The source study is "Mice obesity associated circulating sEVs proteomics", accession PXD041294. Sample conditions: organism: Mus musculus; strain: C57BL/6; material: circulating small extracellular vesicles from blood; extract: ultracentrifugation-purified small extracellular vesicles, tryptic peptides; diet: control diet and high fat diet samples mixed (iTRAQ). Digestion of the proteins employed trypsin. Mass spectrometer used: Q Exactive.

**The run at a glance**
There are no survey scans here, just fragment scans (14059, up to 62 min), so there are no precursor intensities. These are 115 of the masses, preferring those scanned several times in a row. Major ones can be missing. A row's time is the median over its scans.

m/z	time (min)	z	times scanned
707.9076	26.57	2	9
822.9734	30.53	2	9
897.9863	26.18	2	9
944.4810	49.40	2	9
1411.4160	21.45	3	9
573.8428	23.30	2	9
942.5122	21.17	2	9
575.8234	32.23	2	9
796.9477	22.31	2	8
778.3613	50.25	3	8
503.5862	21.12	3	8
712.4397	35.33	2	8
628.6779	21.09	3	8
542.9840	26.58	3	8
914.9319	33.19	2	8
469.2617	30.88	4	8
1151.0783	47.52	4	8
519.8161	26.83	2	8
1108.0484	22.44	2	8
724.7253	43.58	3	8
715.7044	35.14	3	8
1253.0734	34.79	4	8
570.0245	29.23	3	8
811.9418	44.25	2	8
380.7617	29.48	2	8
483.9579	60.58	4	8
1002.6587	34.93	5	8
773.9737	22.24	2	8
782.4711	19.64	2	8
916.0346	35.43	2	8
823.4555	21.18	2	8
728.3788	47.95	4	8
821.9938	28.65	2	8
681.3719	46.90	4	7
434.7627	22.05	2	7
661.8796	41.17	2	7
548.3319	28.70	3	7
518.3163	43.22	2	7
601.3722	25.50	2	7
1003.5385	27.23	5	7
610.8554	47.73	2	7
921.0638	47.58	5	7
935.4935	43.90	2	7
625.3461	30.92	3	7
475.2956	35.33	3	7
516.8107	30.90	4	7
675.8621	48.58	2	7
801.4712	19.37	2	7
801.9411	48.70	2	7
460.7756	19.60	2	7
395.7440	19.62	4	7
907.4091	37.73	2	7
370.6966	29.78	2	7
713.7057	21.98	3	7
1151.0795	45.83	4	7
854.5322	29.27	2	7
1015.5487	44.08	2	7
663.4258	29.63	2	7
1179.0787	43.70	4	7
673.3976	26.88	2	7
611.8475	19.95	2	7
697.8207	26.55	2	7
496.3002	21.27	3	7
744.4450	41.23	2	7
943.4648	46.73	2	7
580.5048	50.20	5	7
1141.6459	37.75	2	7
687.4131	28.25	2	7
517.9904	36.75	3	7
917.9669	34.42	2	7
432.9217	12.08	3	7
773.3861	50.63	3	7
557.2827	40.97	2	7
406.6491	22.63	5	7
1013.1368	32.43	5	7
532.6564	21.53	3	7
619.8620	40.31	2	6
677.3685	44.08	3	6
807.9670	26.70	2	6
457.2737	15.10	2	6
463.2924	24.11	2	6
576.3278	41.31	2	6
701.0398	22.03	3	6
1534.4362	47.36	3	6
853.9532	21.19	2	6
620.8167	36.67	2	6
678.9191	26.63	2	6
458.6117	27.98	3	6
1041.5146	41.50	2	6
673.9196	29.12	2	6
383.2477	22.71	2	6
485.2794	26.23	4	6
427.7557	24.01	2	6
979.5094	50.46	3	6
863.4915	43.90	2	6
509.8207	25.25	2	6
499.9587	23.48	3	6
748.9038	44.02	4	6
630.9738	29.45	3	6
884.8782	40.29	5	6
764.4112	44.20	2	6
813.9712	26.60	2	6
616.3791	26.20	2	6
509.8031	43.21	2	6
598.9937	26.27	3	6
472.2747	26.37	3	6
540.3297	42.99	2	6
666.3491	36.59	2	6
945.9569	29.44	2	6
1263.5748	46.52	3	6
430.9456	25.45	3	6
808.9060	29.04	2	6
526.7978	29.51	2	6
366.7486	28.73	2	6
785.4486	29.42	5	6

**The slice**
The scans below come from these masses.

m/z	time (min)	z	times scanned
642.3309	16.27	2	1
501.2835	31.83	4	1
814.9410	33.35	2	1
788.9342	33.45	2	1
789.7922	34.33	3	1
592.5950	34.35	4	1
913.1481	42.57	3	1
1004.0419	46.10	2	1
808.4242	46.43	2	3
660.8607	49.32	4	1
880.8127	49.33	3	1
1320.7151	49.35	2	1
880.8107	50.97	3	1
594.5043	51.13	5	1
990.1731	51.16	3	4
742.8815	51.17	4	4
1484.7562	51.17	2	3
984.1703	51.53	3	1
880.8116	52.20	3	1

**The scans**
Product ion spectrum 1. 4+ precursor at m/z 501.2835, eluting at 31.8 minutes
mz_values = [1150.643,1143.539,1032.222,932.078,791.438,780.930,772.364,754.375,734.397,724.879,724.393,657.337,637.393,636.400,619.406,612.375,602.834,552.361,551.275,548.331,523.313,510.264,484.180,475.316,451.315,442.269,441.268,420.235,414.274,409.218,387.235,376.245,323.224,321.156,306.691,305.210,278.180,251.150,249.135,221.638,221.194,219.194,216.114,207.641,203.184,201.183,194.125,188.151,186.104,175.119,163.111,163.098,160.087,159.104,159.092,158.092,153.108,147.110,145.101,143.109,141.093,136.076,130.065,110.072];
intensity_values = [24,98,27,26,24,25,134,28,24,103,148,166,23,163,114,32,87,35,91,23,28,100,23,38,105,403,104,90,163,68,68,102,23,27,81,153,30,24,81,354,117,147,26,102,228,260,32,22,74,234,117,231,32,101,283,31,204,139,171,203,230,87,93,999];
Ions assigned: 175.119 y1, 409.218 y3, 510.264 y4, 657.337 y5, 772.364 y6, 602.834 y7^2, 724.393 y9^2, 780.930 y10^2, 442.269 b1, 221.638 b1^2, 278.180 b2^2, 612.375 b3, 306.691 b3^2, 158.092 y1-NH3, 321.156 y2-NH3, 414.274 a1, 548.331 internal K(+304.21)D, 791.438 internal GWK(+304.21)D, 110.072 Imm-H, 136.076 Imm-Y, 159.092 Imm-W, 305.210 whole tag
Assignment: (+304.21)-HIGWK(+304.21)DFTAYR - firm

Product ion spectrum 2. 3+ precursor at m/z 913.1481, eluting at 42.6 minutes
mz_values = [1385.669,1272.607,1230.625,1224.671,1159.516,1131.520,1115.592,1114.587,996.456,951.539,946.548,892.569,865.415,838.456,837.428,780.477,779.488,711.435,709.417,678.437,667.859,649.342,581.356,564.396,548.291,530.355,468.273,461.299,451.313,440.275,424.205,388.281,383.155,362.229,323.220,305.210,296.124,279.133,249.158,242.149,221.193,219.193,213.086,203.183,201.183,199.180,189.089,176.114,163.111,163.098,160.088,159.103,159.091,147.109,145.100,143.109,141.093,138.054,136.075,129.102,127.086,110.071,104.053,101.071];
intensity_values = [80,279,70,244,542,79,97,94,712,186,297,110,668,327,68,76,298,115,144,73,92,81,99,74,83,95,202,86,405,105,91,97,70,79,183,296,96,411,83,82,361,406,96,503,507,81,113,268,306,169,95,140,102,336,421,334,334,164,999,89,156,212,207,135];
Ions assigned: 279.133 y2, 711.435 y3, 1224.671 y8, 362.229 b1, 548.291 b3, 649.342 b4, 865.415 b6, 996.456 b7, 1159.516 b8, 1272.607 b9, 1385.669 b10, 667.859 y9-H2O^2, 1131.520 a8, 946.548 internal PDTSIK(+304.21), 101.071 Imm-Q, 104.053 Imm-M, 136.075 Imm-Y, 305.210 whole tag
Assignment: (+304.21)-GGETSEMYLIQPDTSIK(+304.21)PY - firm

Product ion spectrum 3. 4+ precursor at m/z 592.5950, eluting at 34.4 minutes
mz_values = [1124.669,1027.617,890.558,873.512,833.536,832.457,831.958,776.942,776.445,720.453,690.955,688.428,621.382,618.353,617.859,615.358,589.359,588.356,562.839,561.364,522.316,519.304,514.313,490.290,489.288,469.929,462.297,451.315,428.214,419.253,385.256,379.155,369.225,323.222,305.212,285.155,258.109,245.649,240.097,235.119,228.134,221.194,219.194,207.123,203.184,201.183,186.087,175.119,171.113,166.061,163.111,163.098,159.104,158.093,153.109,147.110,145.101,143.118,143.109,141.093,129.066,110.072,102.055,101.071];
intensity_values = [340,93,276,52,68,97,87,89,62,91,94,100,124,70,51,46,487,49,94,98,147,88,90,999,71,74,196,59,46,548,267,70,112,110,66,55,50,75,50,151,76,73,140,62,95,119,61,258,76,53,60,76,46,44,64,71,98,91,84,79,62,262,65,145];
Ions assigned: 175.119 y1, 385.256 y3, 522.316 y4, 621.382 y5, 720.453 y6, 833.536 y7, 890.558 y8, 1027.617 y9, 514.313 y9^2, 1124.669 y10, 562.839 y10^2, 776.445 y14^2, 419.253 b1, 490.290 b2, 589.359 b3, 688.428 b4, 873.512 b6, 158.093 y1-NH3, 618.353 y11-NH3^2, 831.958 y15-NH3^2, 462.297 a2, 561.364 a3, 143.118 internal AV-CO, 171.113 internal AV, 186.087 internal QG, 207.123 internal PH-CO, 228.134 internal VQ, 235.119 internal PH, 240.097 internal EQ-H2O, 258.109 internal EQ, 285.155 internal VQG, 428.214 internal QGLE, 101.071 Imm-Q, 102.055 Imm-E, 110.072 Imm-H, 305.212 whole tag, 776.942 y14^2+i, 832.457 y15-NH3^2+i
Assignment: (+304.21)-NAVVQGLEQPHGLVVHPLR - firm

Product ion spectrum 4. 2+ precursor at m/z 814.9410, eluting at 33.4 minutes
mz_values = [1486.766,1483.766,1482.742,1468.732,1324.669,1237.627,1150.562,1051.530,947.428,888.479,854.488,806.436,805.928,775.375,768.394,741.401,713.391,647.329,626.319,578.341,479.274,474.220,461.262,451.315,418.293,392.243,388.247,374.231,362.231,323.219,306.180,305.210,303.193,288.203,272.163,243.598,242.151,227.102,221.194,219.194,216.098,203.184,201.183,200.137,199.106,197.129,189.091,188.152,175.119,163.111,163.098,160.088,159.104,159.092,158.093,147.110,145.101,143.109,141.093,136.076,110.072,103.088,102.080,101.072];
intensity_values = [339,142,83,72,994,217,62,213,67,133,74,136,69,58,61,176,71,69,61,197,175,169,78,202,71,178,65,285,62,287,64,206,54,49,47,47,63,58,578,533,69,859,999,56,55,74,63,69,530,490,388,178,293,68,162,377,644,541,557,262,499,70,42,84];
Ions assigned: 175.119 y1, 288.203 y2, 647.329 y5, 775.375 y6, 888.479 y7, 1051.530 y8, 1237.627 y10, 392.243 b1, 479.274 b2, 578.341 b3, 741.401 b4, 854.488 b5, 158.093 y1-NH3, 461.262 b2-H2O, 1324.669 b9-NH3, 805.928 p-H2O^2, 806.436 p-NH3^2, 101.072 Imm-Q, 136.076 Imm-Y, 305.210 whole tag
Assignment: (+304.21)-SSVYLQMNNLR - firm

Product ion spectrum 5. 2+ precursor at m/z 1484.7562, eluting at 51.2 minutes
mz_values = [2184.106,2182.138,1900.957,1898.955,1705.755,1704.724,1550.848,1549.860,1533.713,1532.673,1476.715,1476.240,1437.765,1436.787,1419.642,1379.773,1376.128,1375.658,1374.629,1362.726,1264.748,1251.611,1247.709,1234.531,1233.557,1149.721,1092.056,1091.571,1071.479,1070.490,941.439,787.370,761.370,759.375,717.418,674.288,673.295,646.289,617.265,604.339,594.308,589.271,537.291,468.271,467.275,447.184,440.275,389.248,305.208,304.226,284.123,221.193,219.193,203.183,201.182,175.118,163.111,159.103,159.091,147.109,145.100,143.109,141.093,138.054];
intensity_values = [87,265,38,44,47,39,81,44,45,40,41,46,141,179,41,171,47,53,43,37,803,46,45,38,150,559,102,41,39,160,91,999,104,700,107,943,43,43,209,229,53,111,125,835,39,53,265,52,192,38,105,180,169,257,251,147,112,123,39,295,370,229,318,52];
Ions assigned: 175.118 y1, 389.248 y3, 604.339 y5, 717.418 y6, 1149.721 y7, 1264.748 y8, 1379.773 y9, 1436.787 y10, 1549.860 y11, 2182.138 y16, 1091.571 y16^2, 468.271 b1, 617.265 b2, 674.288 b3, 787.370 b4, 941.439 b6, 1070.490 b7, 1233.557 b8, 1419.642 b9, 1247.709 y8-NH3, 1362.726 y9-NH3, 440.275 a1, 589.271 a2, 646.289 a3, 759.375 a4, 1476.240 p-NH3^2, 284.123 internal PGE, 447.184 internal PGEY, 159.091 Imm-W
Assignment: [+304.2054]-YC[+45.9877]GLPGEYWLGN[+0.9840]DK[+304.2054]ISQLTR - good

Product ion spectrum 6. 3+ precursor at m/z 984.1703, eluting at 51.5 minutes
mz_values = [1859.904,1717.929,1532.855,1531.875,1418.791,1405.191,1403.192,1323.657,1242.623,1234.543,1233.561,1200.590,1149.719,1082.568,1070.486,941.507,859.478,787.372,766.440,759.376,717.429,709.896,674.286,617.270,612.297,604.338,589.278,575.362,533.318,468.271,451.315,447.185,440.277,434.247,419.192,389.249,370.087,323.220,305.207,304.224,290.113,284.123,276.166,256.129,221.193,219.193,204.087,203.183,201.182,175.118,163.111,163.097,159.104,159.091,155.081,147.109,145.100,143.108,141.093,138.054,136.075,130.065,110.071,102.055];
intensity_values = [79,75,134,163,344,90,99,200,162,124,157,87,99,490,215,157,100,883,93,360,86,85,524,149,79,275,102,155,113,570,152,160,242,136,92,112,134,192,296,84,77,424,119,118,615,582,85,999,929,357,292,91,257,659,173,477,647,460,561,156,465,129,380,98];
Ions assigned: 175.118 y1, 276.166 y2, 389.249 y3, 604.338 y5, 717.429 y6, 1149.719 y7, 575.362 y7^2, 1418.791 y10, 709.896 y10^2, 1531.875 y11, 766.440 y11^2, 1717.929 y12, 859.478 y12^2, 1082.568 y16^2, 468.271 b1, 617.270 b2, 674.286 b3, 787.372 b4, 1070.486 b7, 1233.561 b8, 440.277 a1, 589.278 a2, 759.376 a4, 284.123 internal PGE, 447.185 internal PGEY, 102.055 Imm-E, 136.075 Imm-Y, 159.091 Imm-W
Assignment: [+304.2054]-YC[+45.9877]GLPGEYWLGN[-17.0265]DK[+304.2054]ISQLTR - tentative

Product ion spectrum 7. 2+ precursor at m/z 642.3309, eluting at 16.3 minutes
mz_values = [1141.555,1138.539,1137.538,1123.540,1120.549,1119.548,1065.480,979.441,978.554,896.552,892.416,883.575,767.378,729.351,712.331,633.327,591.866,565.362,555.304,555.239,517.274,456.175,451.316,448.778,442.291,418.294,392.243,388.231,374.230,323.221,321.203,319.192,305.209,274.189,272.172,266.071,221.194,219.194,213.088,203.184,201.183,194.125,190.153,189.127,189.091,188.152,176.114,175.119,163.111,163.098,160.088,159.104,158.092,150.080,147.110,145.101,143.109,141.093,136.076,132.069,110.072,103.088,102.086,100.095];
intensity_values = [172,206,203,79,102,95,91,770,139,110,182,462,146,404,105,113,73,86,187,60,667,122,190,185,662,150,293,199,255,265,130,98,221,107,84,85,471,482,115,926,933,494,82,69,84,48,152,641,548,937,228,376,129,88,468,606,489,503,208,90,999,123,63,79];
Ions assigned: 175.119 y1, 274.189 y2, 388.231 y3, 517.274 y4, 729.351 y6, 892.416 y7, 392.243 b1, 555.304 b2, 767.378 b4, 158.092 y1-NH3, 712.331 y6-NH3, 633.327 p-H2O^2, 136.076 Imm-Y
Assignment: (+304.21)-SYPDENVR - firm

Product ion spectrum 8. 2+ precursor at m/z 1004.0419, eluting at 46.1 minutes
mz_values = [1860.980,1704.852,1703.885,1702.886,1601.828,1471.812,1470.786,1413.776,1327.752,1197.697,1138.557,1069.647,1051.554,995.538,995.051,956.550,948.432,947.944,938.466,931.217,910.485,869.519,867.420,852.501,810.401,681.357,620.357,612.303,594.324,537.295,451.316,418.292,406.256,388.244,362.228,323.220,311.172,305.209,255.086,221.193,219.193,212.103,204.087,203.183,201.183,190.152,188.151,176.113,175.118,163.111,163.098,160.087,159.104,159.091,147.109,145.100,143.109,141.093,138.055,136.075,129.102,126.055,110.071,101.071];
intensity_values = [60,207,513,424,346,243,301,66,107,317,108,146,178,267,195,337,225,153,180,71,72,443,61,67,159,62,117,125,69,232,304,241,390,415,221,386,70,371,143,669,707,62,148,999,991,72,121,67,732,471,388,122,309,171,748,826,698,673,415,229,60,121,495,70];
Ions assigned: 175.118 y1, 869.519 y9, 956.550 y10, 1069.647 y11, 1197.697 y13, 1413.776 y15, 1470.786 y16, 1601.828 y17, 406.256 b1, 537.295 b2, 594.324 b3, 681.357 b4, 810.401 b5, 867.420 b6, 938.466 b7, 1051.554 b8, 1138.557 b9, 852.501 y9-NH3, 995.051 p-H2O^2, 995.538 p-NH3^2, 212.103 internal PGG, 311.172 internal PGGV
Assignment: (+304.21)-TMGSEGALSPGGVASLLR - firm

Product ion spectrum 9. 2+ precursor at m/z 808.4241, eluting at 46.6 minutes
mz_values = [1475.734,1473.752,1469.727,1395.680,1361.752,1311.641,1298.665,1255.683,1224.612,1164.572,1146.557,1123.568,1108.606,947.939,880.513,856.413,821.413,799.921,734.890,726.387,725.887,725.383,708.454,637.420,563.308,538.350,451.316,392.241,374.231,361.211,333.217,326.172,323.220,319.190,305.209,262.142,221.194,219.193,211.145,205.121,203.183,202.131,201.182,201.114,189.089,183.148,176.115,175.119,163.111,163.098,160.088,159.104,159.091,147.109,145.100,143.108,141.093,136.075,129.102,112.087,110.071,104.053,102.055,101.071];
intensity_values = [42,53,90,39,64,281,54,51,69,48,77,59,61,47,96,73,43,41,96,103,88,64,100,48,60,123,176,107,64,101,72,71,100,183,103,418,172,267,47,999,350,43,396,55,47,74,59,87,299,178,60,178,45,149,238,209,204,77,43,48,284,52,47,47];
Ions assigned: 1123.568 y9, 1224.612 y10, 392.241 b1, 725.383 b4, 856.413 b5, 563.308 b7^2, 725.887 b10^2, 799.921 p-NH3^2, 104.053 Imm-M, 112.087 Imm-R-NH3, 726.387 b10^2+i
Assignment: (+304.21)-STTMMIRPLDF - good

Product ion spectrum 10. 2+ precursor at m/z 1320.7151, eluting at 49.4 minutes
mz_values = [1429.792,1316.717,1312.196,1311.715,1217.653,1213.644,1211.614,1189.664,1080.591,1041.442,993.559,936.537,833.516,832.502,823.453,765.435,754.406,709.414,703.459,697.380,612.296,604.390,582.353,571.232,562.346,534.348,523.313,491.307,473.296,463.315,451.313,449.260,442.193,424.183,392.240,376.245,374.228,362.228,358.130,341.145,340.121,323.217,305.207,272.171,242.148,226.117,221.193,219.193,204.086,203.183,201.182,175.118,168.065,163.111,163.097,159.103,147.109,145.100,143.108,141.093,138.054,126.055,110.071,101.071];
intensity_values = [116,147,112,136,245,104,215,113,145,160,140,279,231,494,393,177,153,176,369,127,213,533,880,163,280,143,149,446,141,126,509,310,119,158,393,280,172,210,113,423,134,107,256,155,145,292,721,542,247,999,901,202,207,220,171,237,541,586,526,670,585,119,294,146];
Ions assigned: 451.313 y1, 582.353 y2, 697.380 y3, 754.406 y4, 1211.614 y8, 362.228 b1, 449.260 b2, 562.346 b3, 709.414 b4, 823.453 b5, 936.537 b6, 993.559 b7, 1080.591 b8, 1217.653 b9, 1316.717 b10, 1429.792 b11, 534.348 a3, 1311.715 p-H2O^2, 1312.196 p-NH3^2, 101.071 Imm-Q, 110.071 Imm-H, 305.207 whole tag
Assignment: (+304.21)-GSIFNLGSHVLSLEQGN(+0.98)MK(+304.21) - firm

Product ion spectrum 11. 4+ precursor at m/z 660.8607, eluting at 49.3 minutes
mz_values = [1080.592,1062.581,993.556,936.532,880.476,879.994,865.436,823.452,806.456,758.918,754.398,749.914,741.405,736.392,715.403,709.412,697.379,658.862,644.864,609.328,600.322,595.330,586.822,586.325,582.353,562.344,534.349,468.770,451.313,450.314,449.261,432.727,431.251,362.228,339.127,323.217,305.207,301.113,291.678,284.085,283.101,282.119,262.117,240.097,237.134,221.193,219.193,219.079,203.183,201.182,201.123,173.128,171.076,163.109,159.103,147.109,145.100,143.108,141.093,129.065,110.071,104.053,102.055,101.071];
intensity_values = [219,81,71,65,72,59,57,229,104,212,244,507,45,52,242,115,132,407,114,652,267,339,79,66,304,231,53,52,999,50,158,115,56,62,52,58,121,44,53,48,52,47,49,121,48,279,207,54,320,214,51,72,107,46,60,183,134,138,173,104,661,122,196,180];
Same neutral mass as scan 10, at another charge and at about the same time. Shared peaks include scan 10's b5, b6, b7, b8, y1, y2, y3 and y4.
Ions assigned: 451.313 y1, 582.353 y2, 291.678 y2^2, 697.379 y3, 754.398 y4, 362.228 b1, 449.261 b2, 562.344 b3, 709.412 b4, 823.452 b5, 936.532 b6, 993.556 b7, 1080.592 b8, 609.328 b9^2, 658.862 b10^2, 715.403 b11^2, 758.918 b12^2, 736.392 y4-H2O, 865.436 y5-NH3, 431.251 b2-H2O, 1062.581 b8-H2O, 600.322 b9-H2O^2, 749.914 b12-H2O^2, 806.456 b13-H2O^2, 534.349 a3, 173.128 internal SI-CO, 201.123 internal SI, 237.134 internal HV, 262.117 internal FN, 282.119 internal GSH, 301.113 internal QGN(+0.98), 101.071 Imm-Q, 102.055 Imm-E, 104.053 Imm-M, 110.071 Imm-H
Assignment: (+304.21)-GSIFNLGSHVLSLEQGN(+0.98)MK(+304.21) - firm

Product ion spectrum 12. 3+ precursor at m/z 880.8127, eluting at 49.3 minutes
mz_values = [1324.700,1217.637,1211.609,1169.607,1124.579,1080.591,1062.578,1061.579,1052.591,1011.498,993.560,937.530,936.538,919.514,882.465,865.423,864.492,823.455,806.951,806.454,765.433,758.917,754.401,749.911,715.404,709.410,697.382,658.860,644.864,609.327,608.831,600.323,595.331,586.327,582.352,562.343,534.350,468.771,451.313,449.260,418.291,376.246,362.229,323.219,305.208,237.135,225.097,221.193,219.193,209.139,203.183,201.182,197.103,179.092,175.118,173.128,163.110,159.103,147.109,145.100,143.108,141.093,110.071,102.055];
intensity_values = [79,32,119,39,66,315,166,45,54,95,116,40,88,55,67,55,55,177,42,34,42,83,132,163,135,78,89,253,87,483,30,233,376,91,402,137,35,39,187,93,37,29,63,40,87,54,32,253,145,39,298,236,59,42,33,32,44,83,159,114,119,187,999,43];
The same neutral mass as scan 10, in a different charge state and at about the same time. The peaks in common include scan 10's b7, b8, b9, y1, y2, y3, y4 and y8.
Ions assigned: 451.313 y1, 582.352 y2, 697.382 y3, 754.401 y4, 882.465 y5, 1011.498 y6, 1124.579 y7, 1211.609 y8, 1324.700 y9, 362.229 b1, 449.260 b2, 562.343 b3, 709.410 b4, 823.455 b5, 936.538 b6, 993.560 b7, 1080.591 b8, 1217.637 b9, 609.327 b9^2, 658.860 b10^2, 715.404 b11^2, 758.917 b12^2, 865.423 y5-NH3, 919.514 b6-NH3, 1062.578 b8-H2O, 600.323 b9-H2O^2, 749.911 b12-H2O^2, 806.454 b13-H2O^2, 806.951 b13-NH3^2, 534.350 a3, 1052.591 a8, 197.103 internal SH-CO, 209.139 internal HV-CO, 225.097 internal SH, 237.135 internal HV, 102.055 Imm-E, 110.071 Imm-H, 305.208 whole tag
Assignment: (+304.21)-GSIFNLGSHVLSLEQGN(+0.98)MK(+304.21) - firm

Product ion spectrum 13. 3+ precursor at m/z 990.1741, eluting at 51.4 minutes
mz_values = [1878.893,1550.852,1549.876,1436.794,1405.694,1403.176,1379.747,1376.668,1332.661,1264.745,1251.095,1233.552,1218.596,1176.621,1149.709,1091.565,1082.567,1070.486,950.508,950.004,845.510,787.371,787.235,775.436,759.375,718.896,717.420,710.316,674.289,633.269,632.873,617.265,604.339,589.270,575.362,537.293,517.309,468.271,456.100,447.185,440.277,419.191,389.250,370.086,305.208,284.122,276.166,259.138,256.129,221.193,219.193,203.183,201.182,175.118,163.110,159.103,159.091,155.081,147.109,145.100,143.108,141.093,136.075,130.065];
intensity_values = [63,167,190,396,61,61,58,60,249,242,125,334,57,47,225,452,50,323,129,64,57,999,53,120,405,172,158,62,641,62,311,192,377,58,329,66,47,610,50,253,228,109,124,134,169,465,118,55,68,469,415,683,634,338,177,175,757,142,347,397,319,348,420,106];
Same neutral mass as scan 5, at another charge and at about the same time. Shared peaks include scan 5's y5, y6, y7, y8, y9, y10, y11 and y16^2.
Ions assigned: 175.118 y1, 276.166 y2, 389.250 y3, 517.309 y4, 604.339 y5, 717.420 y6, 1149.709 y7, 575.362 y7^2, 1264.745 y8, 632.873 y8^2, 1379.747 y9, 1436.794 y10, 718.896 y10^2, 1549.876 y11, 775.436 y11^2, 950.004 y13^2, 1091.565 y16^2, 1176.621 y18^2, 1251.095 y19^2, 468.271 b1, 617.265 b2, 674.289 b3, 787.371 b4, 1070.486 b7, 1233.552 b8, 259.138 y2-NH3, 1082.567 y16-H2O^2, 440.277 a1, 589.270 a2, 759.375 a4, 155.081 internal PG, 284.122 internal PGE, 447.185 internal PGEY, 136.075 Imm-Y, 159.091 Imm-W, 305.208 whole tag, 950.508 y13^2+i
Assignment: [+304.2054]-YC[+45.9877]GLPGEYWLGN[+0.9840]DK[+304.2054]ISQLTR - good

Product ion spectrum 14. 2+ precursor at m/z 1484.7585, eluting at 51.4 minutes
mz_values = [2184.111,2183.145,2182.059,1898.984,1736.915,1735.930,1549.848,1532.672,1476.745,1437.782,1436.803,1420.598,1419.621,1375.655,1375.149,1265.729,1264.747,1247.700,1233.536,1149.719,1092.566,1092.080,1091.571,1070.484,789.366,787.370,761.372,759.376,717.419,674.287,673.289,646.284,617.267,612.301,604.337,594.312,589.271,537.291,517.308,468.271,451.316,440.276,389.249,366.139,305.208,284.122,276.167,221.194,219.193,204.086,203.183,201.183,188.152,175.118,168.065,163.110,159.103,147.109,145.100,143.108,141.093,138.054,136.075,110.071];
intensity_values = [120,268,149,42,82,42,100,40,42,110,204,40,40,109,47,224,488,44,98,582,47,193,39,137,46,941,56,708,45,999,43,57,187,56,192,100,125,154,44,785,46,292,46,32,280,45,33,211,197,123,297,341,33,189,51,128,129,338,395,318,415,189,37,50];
The same neutral mass as scan 13, at another charge and at about the same time. Shared peaks include scan 13's y4, y5, y6, y7, y8, y10, y11 and y16^2.
Ions assigned: 175.118 y1, 276.167 y2, 389.249 y3, 517.308 y4, 604.337 y5, 717.419 y6, 1149.719 y7, 1264.747 y8, 1436.803 y10, 1549.848 y11, 1735.930 y12, 1898.984 y13, 1091.571 y16^2, 468.271 b1, 617.267 b2, 674.287 b3, 787.370 b4, 1070.484 b7, 1233.536 b8, 1419.621 b9, 1247.700 y8-NH3, 440.276 a1, 589.271 a2, 646.284 a3, 759.376 a4, 284.122 internal PGE, 136.075 Imm-Y
Assignment: [+304.2054]-YC[+45.9877]GLPGEYWLGN[+0.9840]DK[+304.2054]ISQLTR - good

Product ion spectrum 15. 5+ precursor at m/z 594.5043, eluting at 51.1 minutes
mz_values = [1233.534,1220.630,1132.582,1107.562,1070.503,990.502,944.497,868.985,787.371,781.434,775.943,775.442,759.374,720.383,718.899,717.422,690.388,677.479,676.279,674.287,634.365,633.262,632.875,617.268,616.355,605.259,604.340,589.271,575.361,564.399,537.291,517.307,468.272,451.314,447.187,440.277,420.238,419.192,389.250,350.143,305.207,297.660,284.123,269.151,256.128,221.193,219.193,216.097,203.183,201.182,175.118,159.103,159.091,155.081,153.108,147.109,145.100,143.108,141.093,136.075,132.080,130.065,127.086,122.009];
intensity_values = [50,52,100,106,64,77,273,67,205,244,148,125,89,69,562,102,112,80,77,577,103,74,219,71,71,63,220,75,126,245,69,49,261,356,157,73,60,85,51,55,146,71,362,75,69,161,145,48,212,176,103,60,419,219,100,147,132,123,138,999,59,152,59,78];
The same neutral mass as scan 5, in a different charge state and at about the same time. The peaks in common include that scan's b3, b4, b7, b8, y1, y3, y5 and y6.
Ions assigned: 175.118 y1, 389.250 y3, 517.307 y4, 604.340 y5, 717.422 y6, 575.361 y7^2, 632.875 y8^2, 690.388 y9^2, 718.899 y10^2, 775.442 y11^2, 468.272 b1, 617.268 b2, 674.287 b3, 787.371 b4, 1070.503 b7, 1233.534 b8, 440.277 a1, 589.271 a2, 759.374 a4, 127.086 internal PG-CO, 155.081 internal PG, 216.097 internal SQ, 284.123 internal PGE, 447.187 internal PGEY, 633.262 internal PGEYW, 720.383 internal GN[+0.9840]DK[+304.2054], 136.075 Imm-Y, 159.091 Imm-W, 775.943 y11^2+i
Assignment: [+304.2054]-YC[+45.9877]GLPGEYWLGN[+0.9840]DK[+304.2054]ISQLTR - good

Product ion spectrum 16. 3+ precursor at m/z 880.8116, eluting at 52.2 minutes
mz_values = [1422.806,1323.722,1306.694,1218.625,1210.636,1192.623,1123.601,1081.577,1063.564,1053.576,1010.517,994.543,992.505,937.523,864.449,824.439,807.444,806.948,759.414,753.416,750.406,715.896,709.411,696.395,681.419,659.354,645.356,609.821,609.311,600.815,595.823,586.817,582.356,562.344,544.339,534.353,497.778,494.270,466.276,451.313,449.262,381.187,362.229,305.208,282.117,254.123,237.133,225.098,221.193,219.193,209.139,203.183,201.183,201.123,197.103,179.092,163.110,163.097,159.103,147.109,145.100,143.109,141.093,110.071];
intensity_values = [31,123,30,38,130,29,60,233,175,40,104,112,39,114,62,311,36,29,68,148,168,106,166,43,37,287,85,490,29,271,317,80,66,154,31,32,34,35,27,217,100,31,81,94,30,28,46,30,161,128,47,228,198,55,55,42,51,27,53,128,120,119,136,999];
Same neutral mass as scan 11, in a different charge state, but 3 min later. A modification may sit on another residue here, which would move the fragments between the two sites. Recurring here: scan 11's b1, b2, b3, b4, y1 and y2.
Ions assigned: 451.313 y1, 582.356 y2, 696.395 y3, 753.416 y4, 1010.517 y6, 1123.601 y7, 1210.636 y8, 1323.722 y9, 362.229 b1, 449.262 b2, 562.344 b3, 709.411 b4, 824.439 b5, 937.523 b6, 994.543 b7, 1081.577 b8, 1218.625 b9, 609.821 b9^2, 659.354 b10^2, 715.896 b11^2, 759.414 b12^2, 864.449 y5-NH3, 992.505 y6-H2O, 1192.623 y8-H2O, 1306.694 y9-NH3, 544.339 b3-H2O, 1063.564 b8-H2O, 600.815 b9-H2O^2, 750.406 b12-H2O^2, 806.948 b13-H2O^2, 807.444 b13-NH3^2, 534.353 a3, 681.419 a4, 1053.576 a8, 197.103 internal SH-CO, 201.123 internal SI, 209.139 internal HV-CO, 225.098 internal SH, 237.133 internal HV, 282.117 internal GSH, 381.187 internal GSHV, 110.071 Imm-H, 305.208 whole tag
Assignment: (+304.21)-GSIFN(+0.98)LGSHVLSLEQGNMK(+304.21) - firm

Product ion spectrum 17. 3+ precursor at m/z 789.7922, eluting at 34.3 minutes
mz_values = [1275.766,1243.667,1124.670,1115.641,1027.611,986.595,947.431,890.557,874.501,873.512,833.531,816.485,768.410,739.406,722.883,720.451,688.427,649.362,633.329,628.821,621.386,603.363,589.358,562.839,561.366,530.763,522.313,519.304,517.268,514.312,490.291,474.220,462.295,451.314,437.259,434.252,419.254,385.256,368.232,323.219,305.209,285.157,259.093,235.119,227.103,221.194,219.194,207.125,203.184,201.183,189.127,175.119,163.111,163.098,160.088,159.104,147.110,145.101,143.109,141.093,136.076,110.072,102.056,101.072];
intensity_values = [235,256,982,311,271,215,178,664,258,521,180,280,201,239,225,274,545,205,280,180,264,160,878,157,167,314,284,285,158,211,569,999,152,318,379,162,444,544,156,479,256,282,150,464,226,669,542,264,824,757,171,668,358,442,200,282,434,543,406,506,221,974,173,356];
Same neutral mass as scan 3, at another charge and at about the same time. The peaks in common include scan 3's y5, y6, y7, y8, y9, y9^2, y10 and y10^2.
Ions assigned: 175.119 y1, 385.256 y3, 522.313 y4, 621.386 y5, 720.451 y6, 833.531 y7, 890.557 y8, 1027.611 y9, 514.312 y9^2, 1124.670 y10, 562.839 y10^2, 419.254 b1, 490.291 b2, 589.358 b3, 688.427 b4, 816.485 b5, 873.512 b6, 986.595 b7, 1115.641 b8, 739.406 b11^2, 368.232 y3-NH3, 462.295 a2, 561.366 a3, 207.125 internal PH-CO, 235.119 internal PH, 285.157 internal VQG, 603.363 internal PHGLVV, 101.072 Imm-Q, 102.056 Imm-E, 110.072 Imm-H
Assignment: (+304.21)-NAVVQGLEQPHGLVVHPLR - firm

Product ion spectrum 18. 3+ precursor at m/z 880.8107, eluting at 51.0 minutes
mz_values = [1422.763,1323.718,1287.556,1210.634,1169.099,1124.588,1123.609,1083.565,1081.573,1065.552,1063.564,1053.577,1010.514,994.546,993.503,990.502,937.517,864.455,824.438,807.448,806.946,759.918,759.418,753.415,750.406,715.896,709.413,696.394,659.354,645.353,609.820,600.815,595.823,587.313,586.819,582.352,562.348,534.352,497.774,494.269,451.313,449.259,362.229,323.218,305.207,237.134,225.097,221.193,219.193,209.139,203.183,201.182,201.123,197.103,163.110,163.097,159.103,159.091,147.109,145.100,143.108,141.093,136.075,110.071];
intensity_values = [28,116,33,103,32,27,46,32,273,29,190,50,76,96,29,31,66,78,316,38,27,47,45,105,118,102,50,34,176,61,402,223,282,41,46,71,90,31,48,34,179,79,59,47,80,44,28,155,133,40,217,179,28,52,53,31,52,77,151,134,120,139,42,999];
Same precursor as scan 16. Recurring here: scan 16's y1, y2, y3, y4, y6, y7, y8 and y9.
Ions assigned: 451.313 y1, 582.352 y2, 696.394 y3, 753.415 y4, 1010.514 y6, 1123.609 y7, 1210.634 y8, 1323.718 y9, 1422.763 y10, 362.229 b1, 449.259 b2, 562.348 b3, 709.413 b4, 824.438 b5, 937.517 b6, 994.546 b7, 1081.573 b8, 609.820 b9^2, 659.354 b10^2, 715.896 b11^2, 759.418 b12^2, 864.455 y5-NH3, 993.503 y6-NH3, 1063.564 b8-H2O, 600.815 b9-H2O^2, 750.406 b12-H2O^2, 806.946 b13-H2O^2, 807.448 b13-NH3^2, 534.352 a3, 1053.577 a8, 197.103 internal SH-CO, 201.123 internal SI, 209.139 internal HV-CO, 225.097 internal SH, 237.134 internal HV, 110.071 Imm-H, 305.207 whole tag, 759.918 b12^2+i
Assignment: (+304.21)-GSIFN(+0.98)LGSHVLSLEQGNMK(+304.21) - firm

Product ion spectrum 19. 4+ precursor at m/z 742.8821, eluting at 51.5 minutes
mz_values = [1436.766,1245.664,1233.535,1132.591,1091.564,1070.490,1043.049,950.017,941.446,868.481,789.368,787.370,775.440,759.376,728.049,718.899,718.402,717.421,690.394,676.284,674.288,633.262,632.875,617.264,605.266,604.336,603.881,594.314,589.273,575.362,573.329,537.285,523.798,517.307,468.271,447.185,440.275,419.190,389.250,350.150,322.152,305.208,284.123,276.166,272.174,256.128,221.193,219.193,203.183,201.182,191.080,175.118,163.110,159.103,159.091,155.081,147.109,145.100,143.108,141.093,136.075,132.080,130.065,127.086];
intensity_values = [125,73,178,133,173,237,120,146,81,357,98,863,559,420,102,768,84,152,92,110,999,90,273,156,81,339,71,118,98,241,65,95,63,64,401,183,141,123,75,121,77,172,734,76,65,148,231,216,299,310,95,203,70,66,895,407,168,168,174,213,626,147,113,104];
Same neutral mass as scan 13, at another charge and at about the same time. The peaks in common include that scan's y6, y7^2, y8^2, y10, y10^2, y11^2, y13^2 and y16^2.
Ions assigned: 175.118 y1, 276.166 y2, 389.250 y3, 517.307 y4, 604.336 y5, 717.421 y6, 575.362 y7^2, 632.875 y8^2, 690.394 y9^2, 1436.766 y10, 718.899 y10^2, 775.440 y11^2, 868.481 y12^2, 950.017 y13^2, 1043.049 y15^2, 1091.564 y16^2, 728.049 y16^3, 468.271 b1, 617.264 b2, 674.288 b3, 787.370 b4, 941.446 b6, 1070.490 b7, 1233.535 b8, 440.275 a1, 589.273 a2, 759.376 a4, 127.086 internal PG-CO, 155.081 internal PG, 284.123 internal PGE, 322.152 internal YW-CO, 350.150 internal YW, 447.185 internal PGEY, 633.262 internal PGEYW, 136.075 Imm-Y, 159.091 Imm-W, 305.208 whole tag
Assignment: [+304.2054]-YC[+45.9877]GLPGEYWLGN[+0.9840]DK[+304.2054]ISQLTR - good

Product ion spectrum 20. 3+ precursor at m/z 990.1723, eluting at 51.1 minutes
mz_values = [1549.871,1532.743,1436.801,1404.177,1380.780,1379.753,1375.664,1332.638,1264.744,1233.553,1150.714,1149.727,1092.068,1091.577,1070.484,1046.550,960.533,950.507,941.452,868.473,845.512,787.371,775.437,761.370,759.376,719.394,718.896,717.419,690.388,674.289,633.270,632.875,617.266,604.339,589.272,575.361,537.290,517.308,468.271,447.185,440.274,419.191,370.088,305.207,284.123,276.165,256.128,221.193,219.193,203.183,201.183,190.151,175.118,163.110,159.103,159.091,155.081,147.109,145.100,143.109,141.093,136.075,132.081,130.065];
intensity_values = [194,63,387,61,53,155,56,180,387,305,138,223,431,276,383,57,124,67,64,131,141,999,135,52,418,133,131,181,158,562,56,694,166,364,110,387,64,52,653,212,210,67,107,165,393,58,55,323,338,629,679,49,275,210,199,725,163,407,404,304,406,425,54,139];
The same neutral mass as scan 5, in a different charge state and at about the same time. Recurring here: that scan's y5, y6, y7, y8, y9, y10, y11 and y16^2.
Ions assigned: 175.118 y1, 276.165 y2, 517.308 y4, 604.339 y5, 717.419 y6, 1149.727 y7, 575.361 y7^2, 1264.744 y8, 632.875 y8^2, 1379.753 y9, 690.388 y9^2, 1436.801 y10, 718.896 y10^2, 1549.871 y11, 775.437 y11^2, 868.473 y12^2, 1091.577 y16^2, 468.271 b1, 617.266 b2, 674.289 b3, 787.371 b4, 941.452 b6, 1070.484 b7, 1233.553 b8, 1532.743 b10, 440.274 a1, 589.272 a2, 759.376 a4, 155.081 internal PG, 284.123 internal PGE, 447.185 internal PGEY, 136.075 Imm-Y, 159.091 Imm-W, 305.207 whole tag, 719.394 y10^2+i
Assignment: [+304.2054]-YC[+45.9877]GLPGEYWLGN[+0.9840]DK[+304.2054]ISQLTR - good

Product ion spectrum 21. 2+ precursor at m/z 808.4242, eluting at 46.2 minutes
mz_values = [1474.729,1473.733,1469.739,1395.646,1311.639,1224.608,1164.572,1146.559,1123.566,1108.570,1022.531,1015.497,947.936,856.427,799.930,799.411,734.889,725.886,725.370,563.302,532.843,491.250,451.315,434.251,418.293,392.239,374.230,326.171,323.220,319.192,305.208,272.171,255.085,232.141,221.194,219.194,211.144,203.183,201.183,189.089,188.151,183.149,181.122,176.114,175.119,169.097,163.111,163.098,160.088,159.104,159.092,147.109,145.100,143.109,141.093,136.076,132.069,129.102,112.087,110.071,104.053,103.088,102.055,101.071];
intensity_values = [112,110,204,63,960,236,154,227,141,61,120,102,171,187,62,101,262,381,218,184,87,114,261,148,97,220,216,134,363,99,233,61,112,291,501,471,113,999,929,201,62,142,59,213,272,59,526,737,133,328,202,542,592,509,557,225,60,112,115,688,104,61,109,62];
Same precursor as scan 9 and at about the same time. The peaks in common include scan 9's b1, b4, b5, b7^2, b10^2, y9 and y10.
Ions assigned: 491.250 y4, 1022.531 y8, 1123.566 y9, 1224.608 y10, 392.239 b1, 725.370 b4, 856.427 b5, 563.302 b7^2, 725.886 b10^2, 1108.570 b7-NH3, 799.411 p-H2O^2, 799.930 p-NH3^2, 104.053 Imm-M, 112.087 Imm-R-NH3
Assignment: (+304.21)-STTMMIRPLDF - good

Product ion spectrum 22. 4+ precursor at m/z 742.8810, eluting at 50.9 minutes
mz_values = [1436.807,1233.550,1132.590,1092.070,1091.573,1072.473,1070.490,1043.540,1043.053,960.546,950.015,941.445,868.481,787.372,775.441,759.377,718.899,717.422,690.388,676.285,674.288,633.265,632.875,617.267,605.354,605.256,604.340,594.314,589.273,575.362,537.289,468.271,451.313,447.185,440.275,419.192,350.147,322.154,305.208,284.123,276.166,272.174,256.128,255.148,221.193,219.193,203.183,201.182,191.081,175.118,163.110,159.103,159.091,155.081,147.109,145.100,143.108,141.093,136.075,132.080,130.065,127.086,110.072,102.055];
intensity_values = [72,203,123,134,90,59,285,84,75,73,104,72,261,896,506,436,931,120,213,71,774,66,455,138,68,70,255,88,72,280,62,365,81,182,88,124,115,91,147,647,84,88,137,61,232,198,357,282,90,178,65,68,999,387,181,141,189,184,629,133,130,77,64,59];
Same neutral mass as scan 20, at another charge and at about the same time. The peaks in common include scan 20's y7^2, y8^2, y9^2, y10, y10^2, y11^2, y12^2 and y16^2.
Ions assigned: 175.118 y1, 276.166 y2, 604.340 y5, 717.422 y6, 575.362 y7^2, 632.875 y8^2, 690.388 y9^2, 1436.807 y10, 718.899 y10^2, 775.441 y11^2, 868.481 y12^2, 950.015 y13^2, 1043.053 y15^2, 1091.573 y16^2, 468.271 b1, 617.267 b2, 674.288 b3, 787.372 b4, 941.445 b6, 1070.490 b7, 1233.550 b8, 440.275 a1, 589.273 a2, 759.377 a4, 127.086 internal PG-CO, 155.081 internal PG, 284.123 internal PGE, 322.154 internal YW-CO, 350.147 internal YW, 447.185 internal PGEY, 633.265 internal PGEYW, 102.055 Imm-E, 136.075 Imm-Y, 159.091 Imm-W, 305.208 whole tag, 1092.070 y16^2+i
Assignment: [+304.2054]-YC[+45.9877]GLPGEYWLGN[+0.9840]DK[+304.2054]ISQLTR - good

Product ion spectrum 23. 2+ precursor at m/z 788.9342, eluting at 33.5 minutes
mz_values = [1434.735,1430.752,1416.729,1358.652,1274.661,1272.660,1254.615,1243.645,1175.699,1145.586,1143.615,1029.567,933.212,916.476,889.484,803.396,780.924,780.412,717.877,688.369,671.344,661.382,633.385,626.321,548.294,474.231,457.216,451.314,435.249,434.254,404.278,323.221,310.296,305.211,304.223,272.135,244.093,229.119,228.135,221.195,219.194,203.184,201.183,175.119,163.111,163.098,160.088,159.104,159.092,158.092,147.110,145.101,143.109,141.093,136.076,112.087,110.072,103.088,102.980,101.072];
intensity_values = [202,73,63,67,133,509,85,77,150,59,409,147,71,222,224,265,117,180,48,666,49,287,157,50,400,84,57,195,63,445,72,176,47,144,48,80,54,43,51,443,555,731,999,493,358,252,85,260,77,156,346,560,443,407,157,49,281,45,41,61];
Ions assigned: 175.119 y1, 688.369 y6, 803.396 y7, 916.476 y8, 1029.567 y9, 1143.615 y10, 434.254 b1, 548.294 b2, 661.382 b3, 889.484 b5, 158.092 y1-NH3, 272.135 y2-NH3, 457.216 y4-NH3, 671.344 y6-NH3, 633.385 a3, 780.412 p-NH3^2, 112.087 Imm-R-NH3, 305.211 whole tag
Assignment: (+304.21)-ENIIDLTNANR - firm

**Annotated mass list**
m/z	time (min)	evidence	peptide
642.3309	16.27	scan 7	(+304.21)-SYPDENVR
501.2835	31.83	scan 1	(+304.21)-HIGWK(+304.21)DFTAYR
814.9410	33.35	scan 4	(+304.21)-SSVYLQMNNLR
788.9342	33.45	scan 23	(+304.21)-ENIIDLTNANR
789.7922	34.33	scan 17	(+304.21)-NAVVQGLEQPHGLVVHPLR
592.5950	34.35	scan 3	(+304.21)-NAVVQGLEQPHGLVVHPLR
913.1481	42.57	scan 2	(+304.21)-GGETSEMYLIQPDTSIK(+304.21)PY
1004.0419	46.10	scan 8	(+304.21)-TMGSEGALSPGGVASLLR
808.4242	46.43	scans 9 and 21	(+304.21)-STTMMIRPLDF
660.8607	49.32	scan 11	(+304.21)-GSIFNLGSHVLSLEQGN(+0.98)MK(+304.21)
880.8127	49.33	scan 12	(+304.21)-GSIFNLGSHVLSLEQGN(+0.98)MK(+304.21)
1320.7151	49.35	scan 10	(+304.21)-GSIFNLGSHVLSLEQGN(+0.98)MK(+304.21)
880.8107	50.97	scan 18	(+304.21)-GSIFN(+0.98)LGSHVLSLEQGNMK(+304.21)
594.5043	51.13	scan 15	[+304.2054]-YC[+45.9877]GLPGEYWLGN[+0.9840]DK[+304.2054]ISQLTR
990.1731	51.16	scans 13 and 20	[+304.2054]-YC[+45.9877]GLPGEYWLGN[+0.9840]DK[+304.2054]ISQLTR
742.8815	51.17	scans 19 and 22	[+304.2054]-YC[+45.9877]GLPGEYWLGN[+0.9840]DK[+304.2054]ISQLTR
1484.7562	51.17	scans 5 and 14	[+304.2054]-YC[+45.9877]GLPGEYWLGN[+0.9840]DK[+304.2054]ISQLTR
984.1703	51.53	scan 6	[+304.2054]-YC[+45.9877]GLPGEYWLGN[-17.0265]DK[+304.2054]ISQLTR (only a guess)
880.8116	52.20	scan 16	(+304.21)-GSIFN(+0.98)LGSHVLSLEQGNMK(+304.21)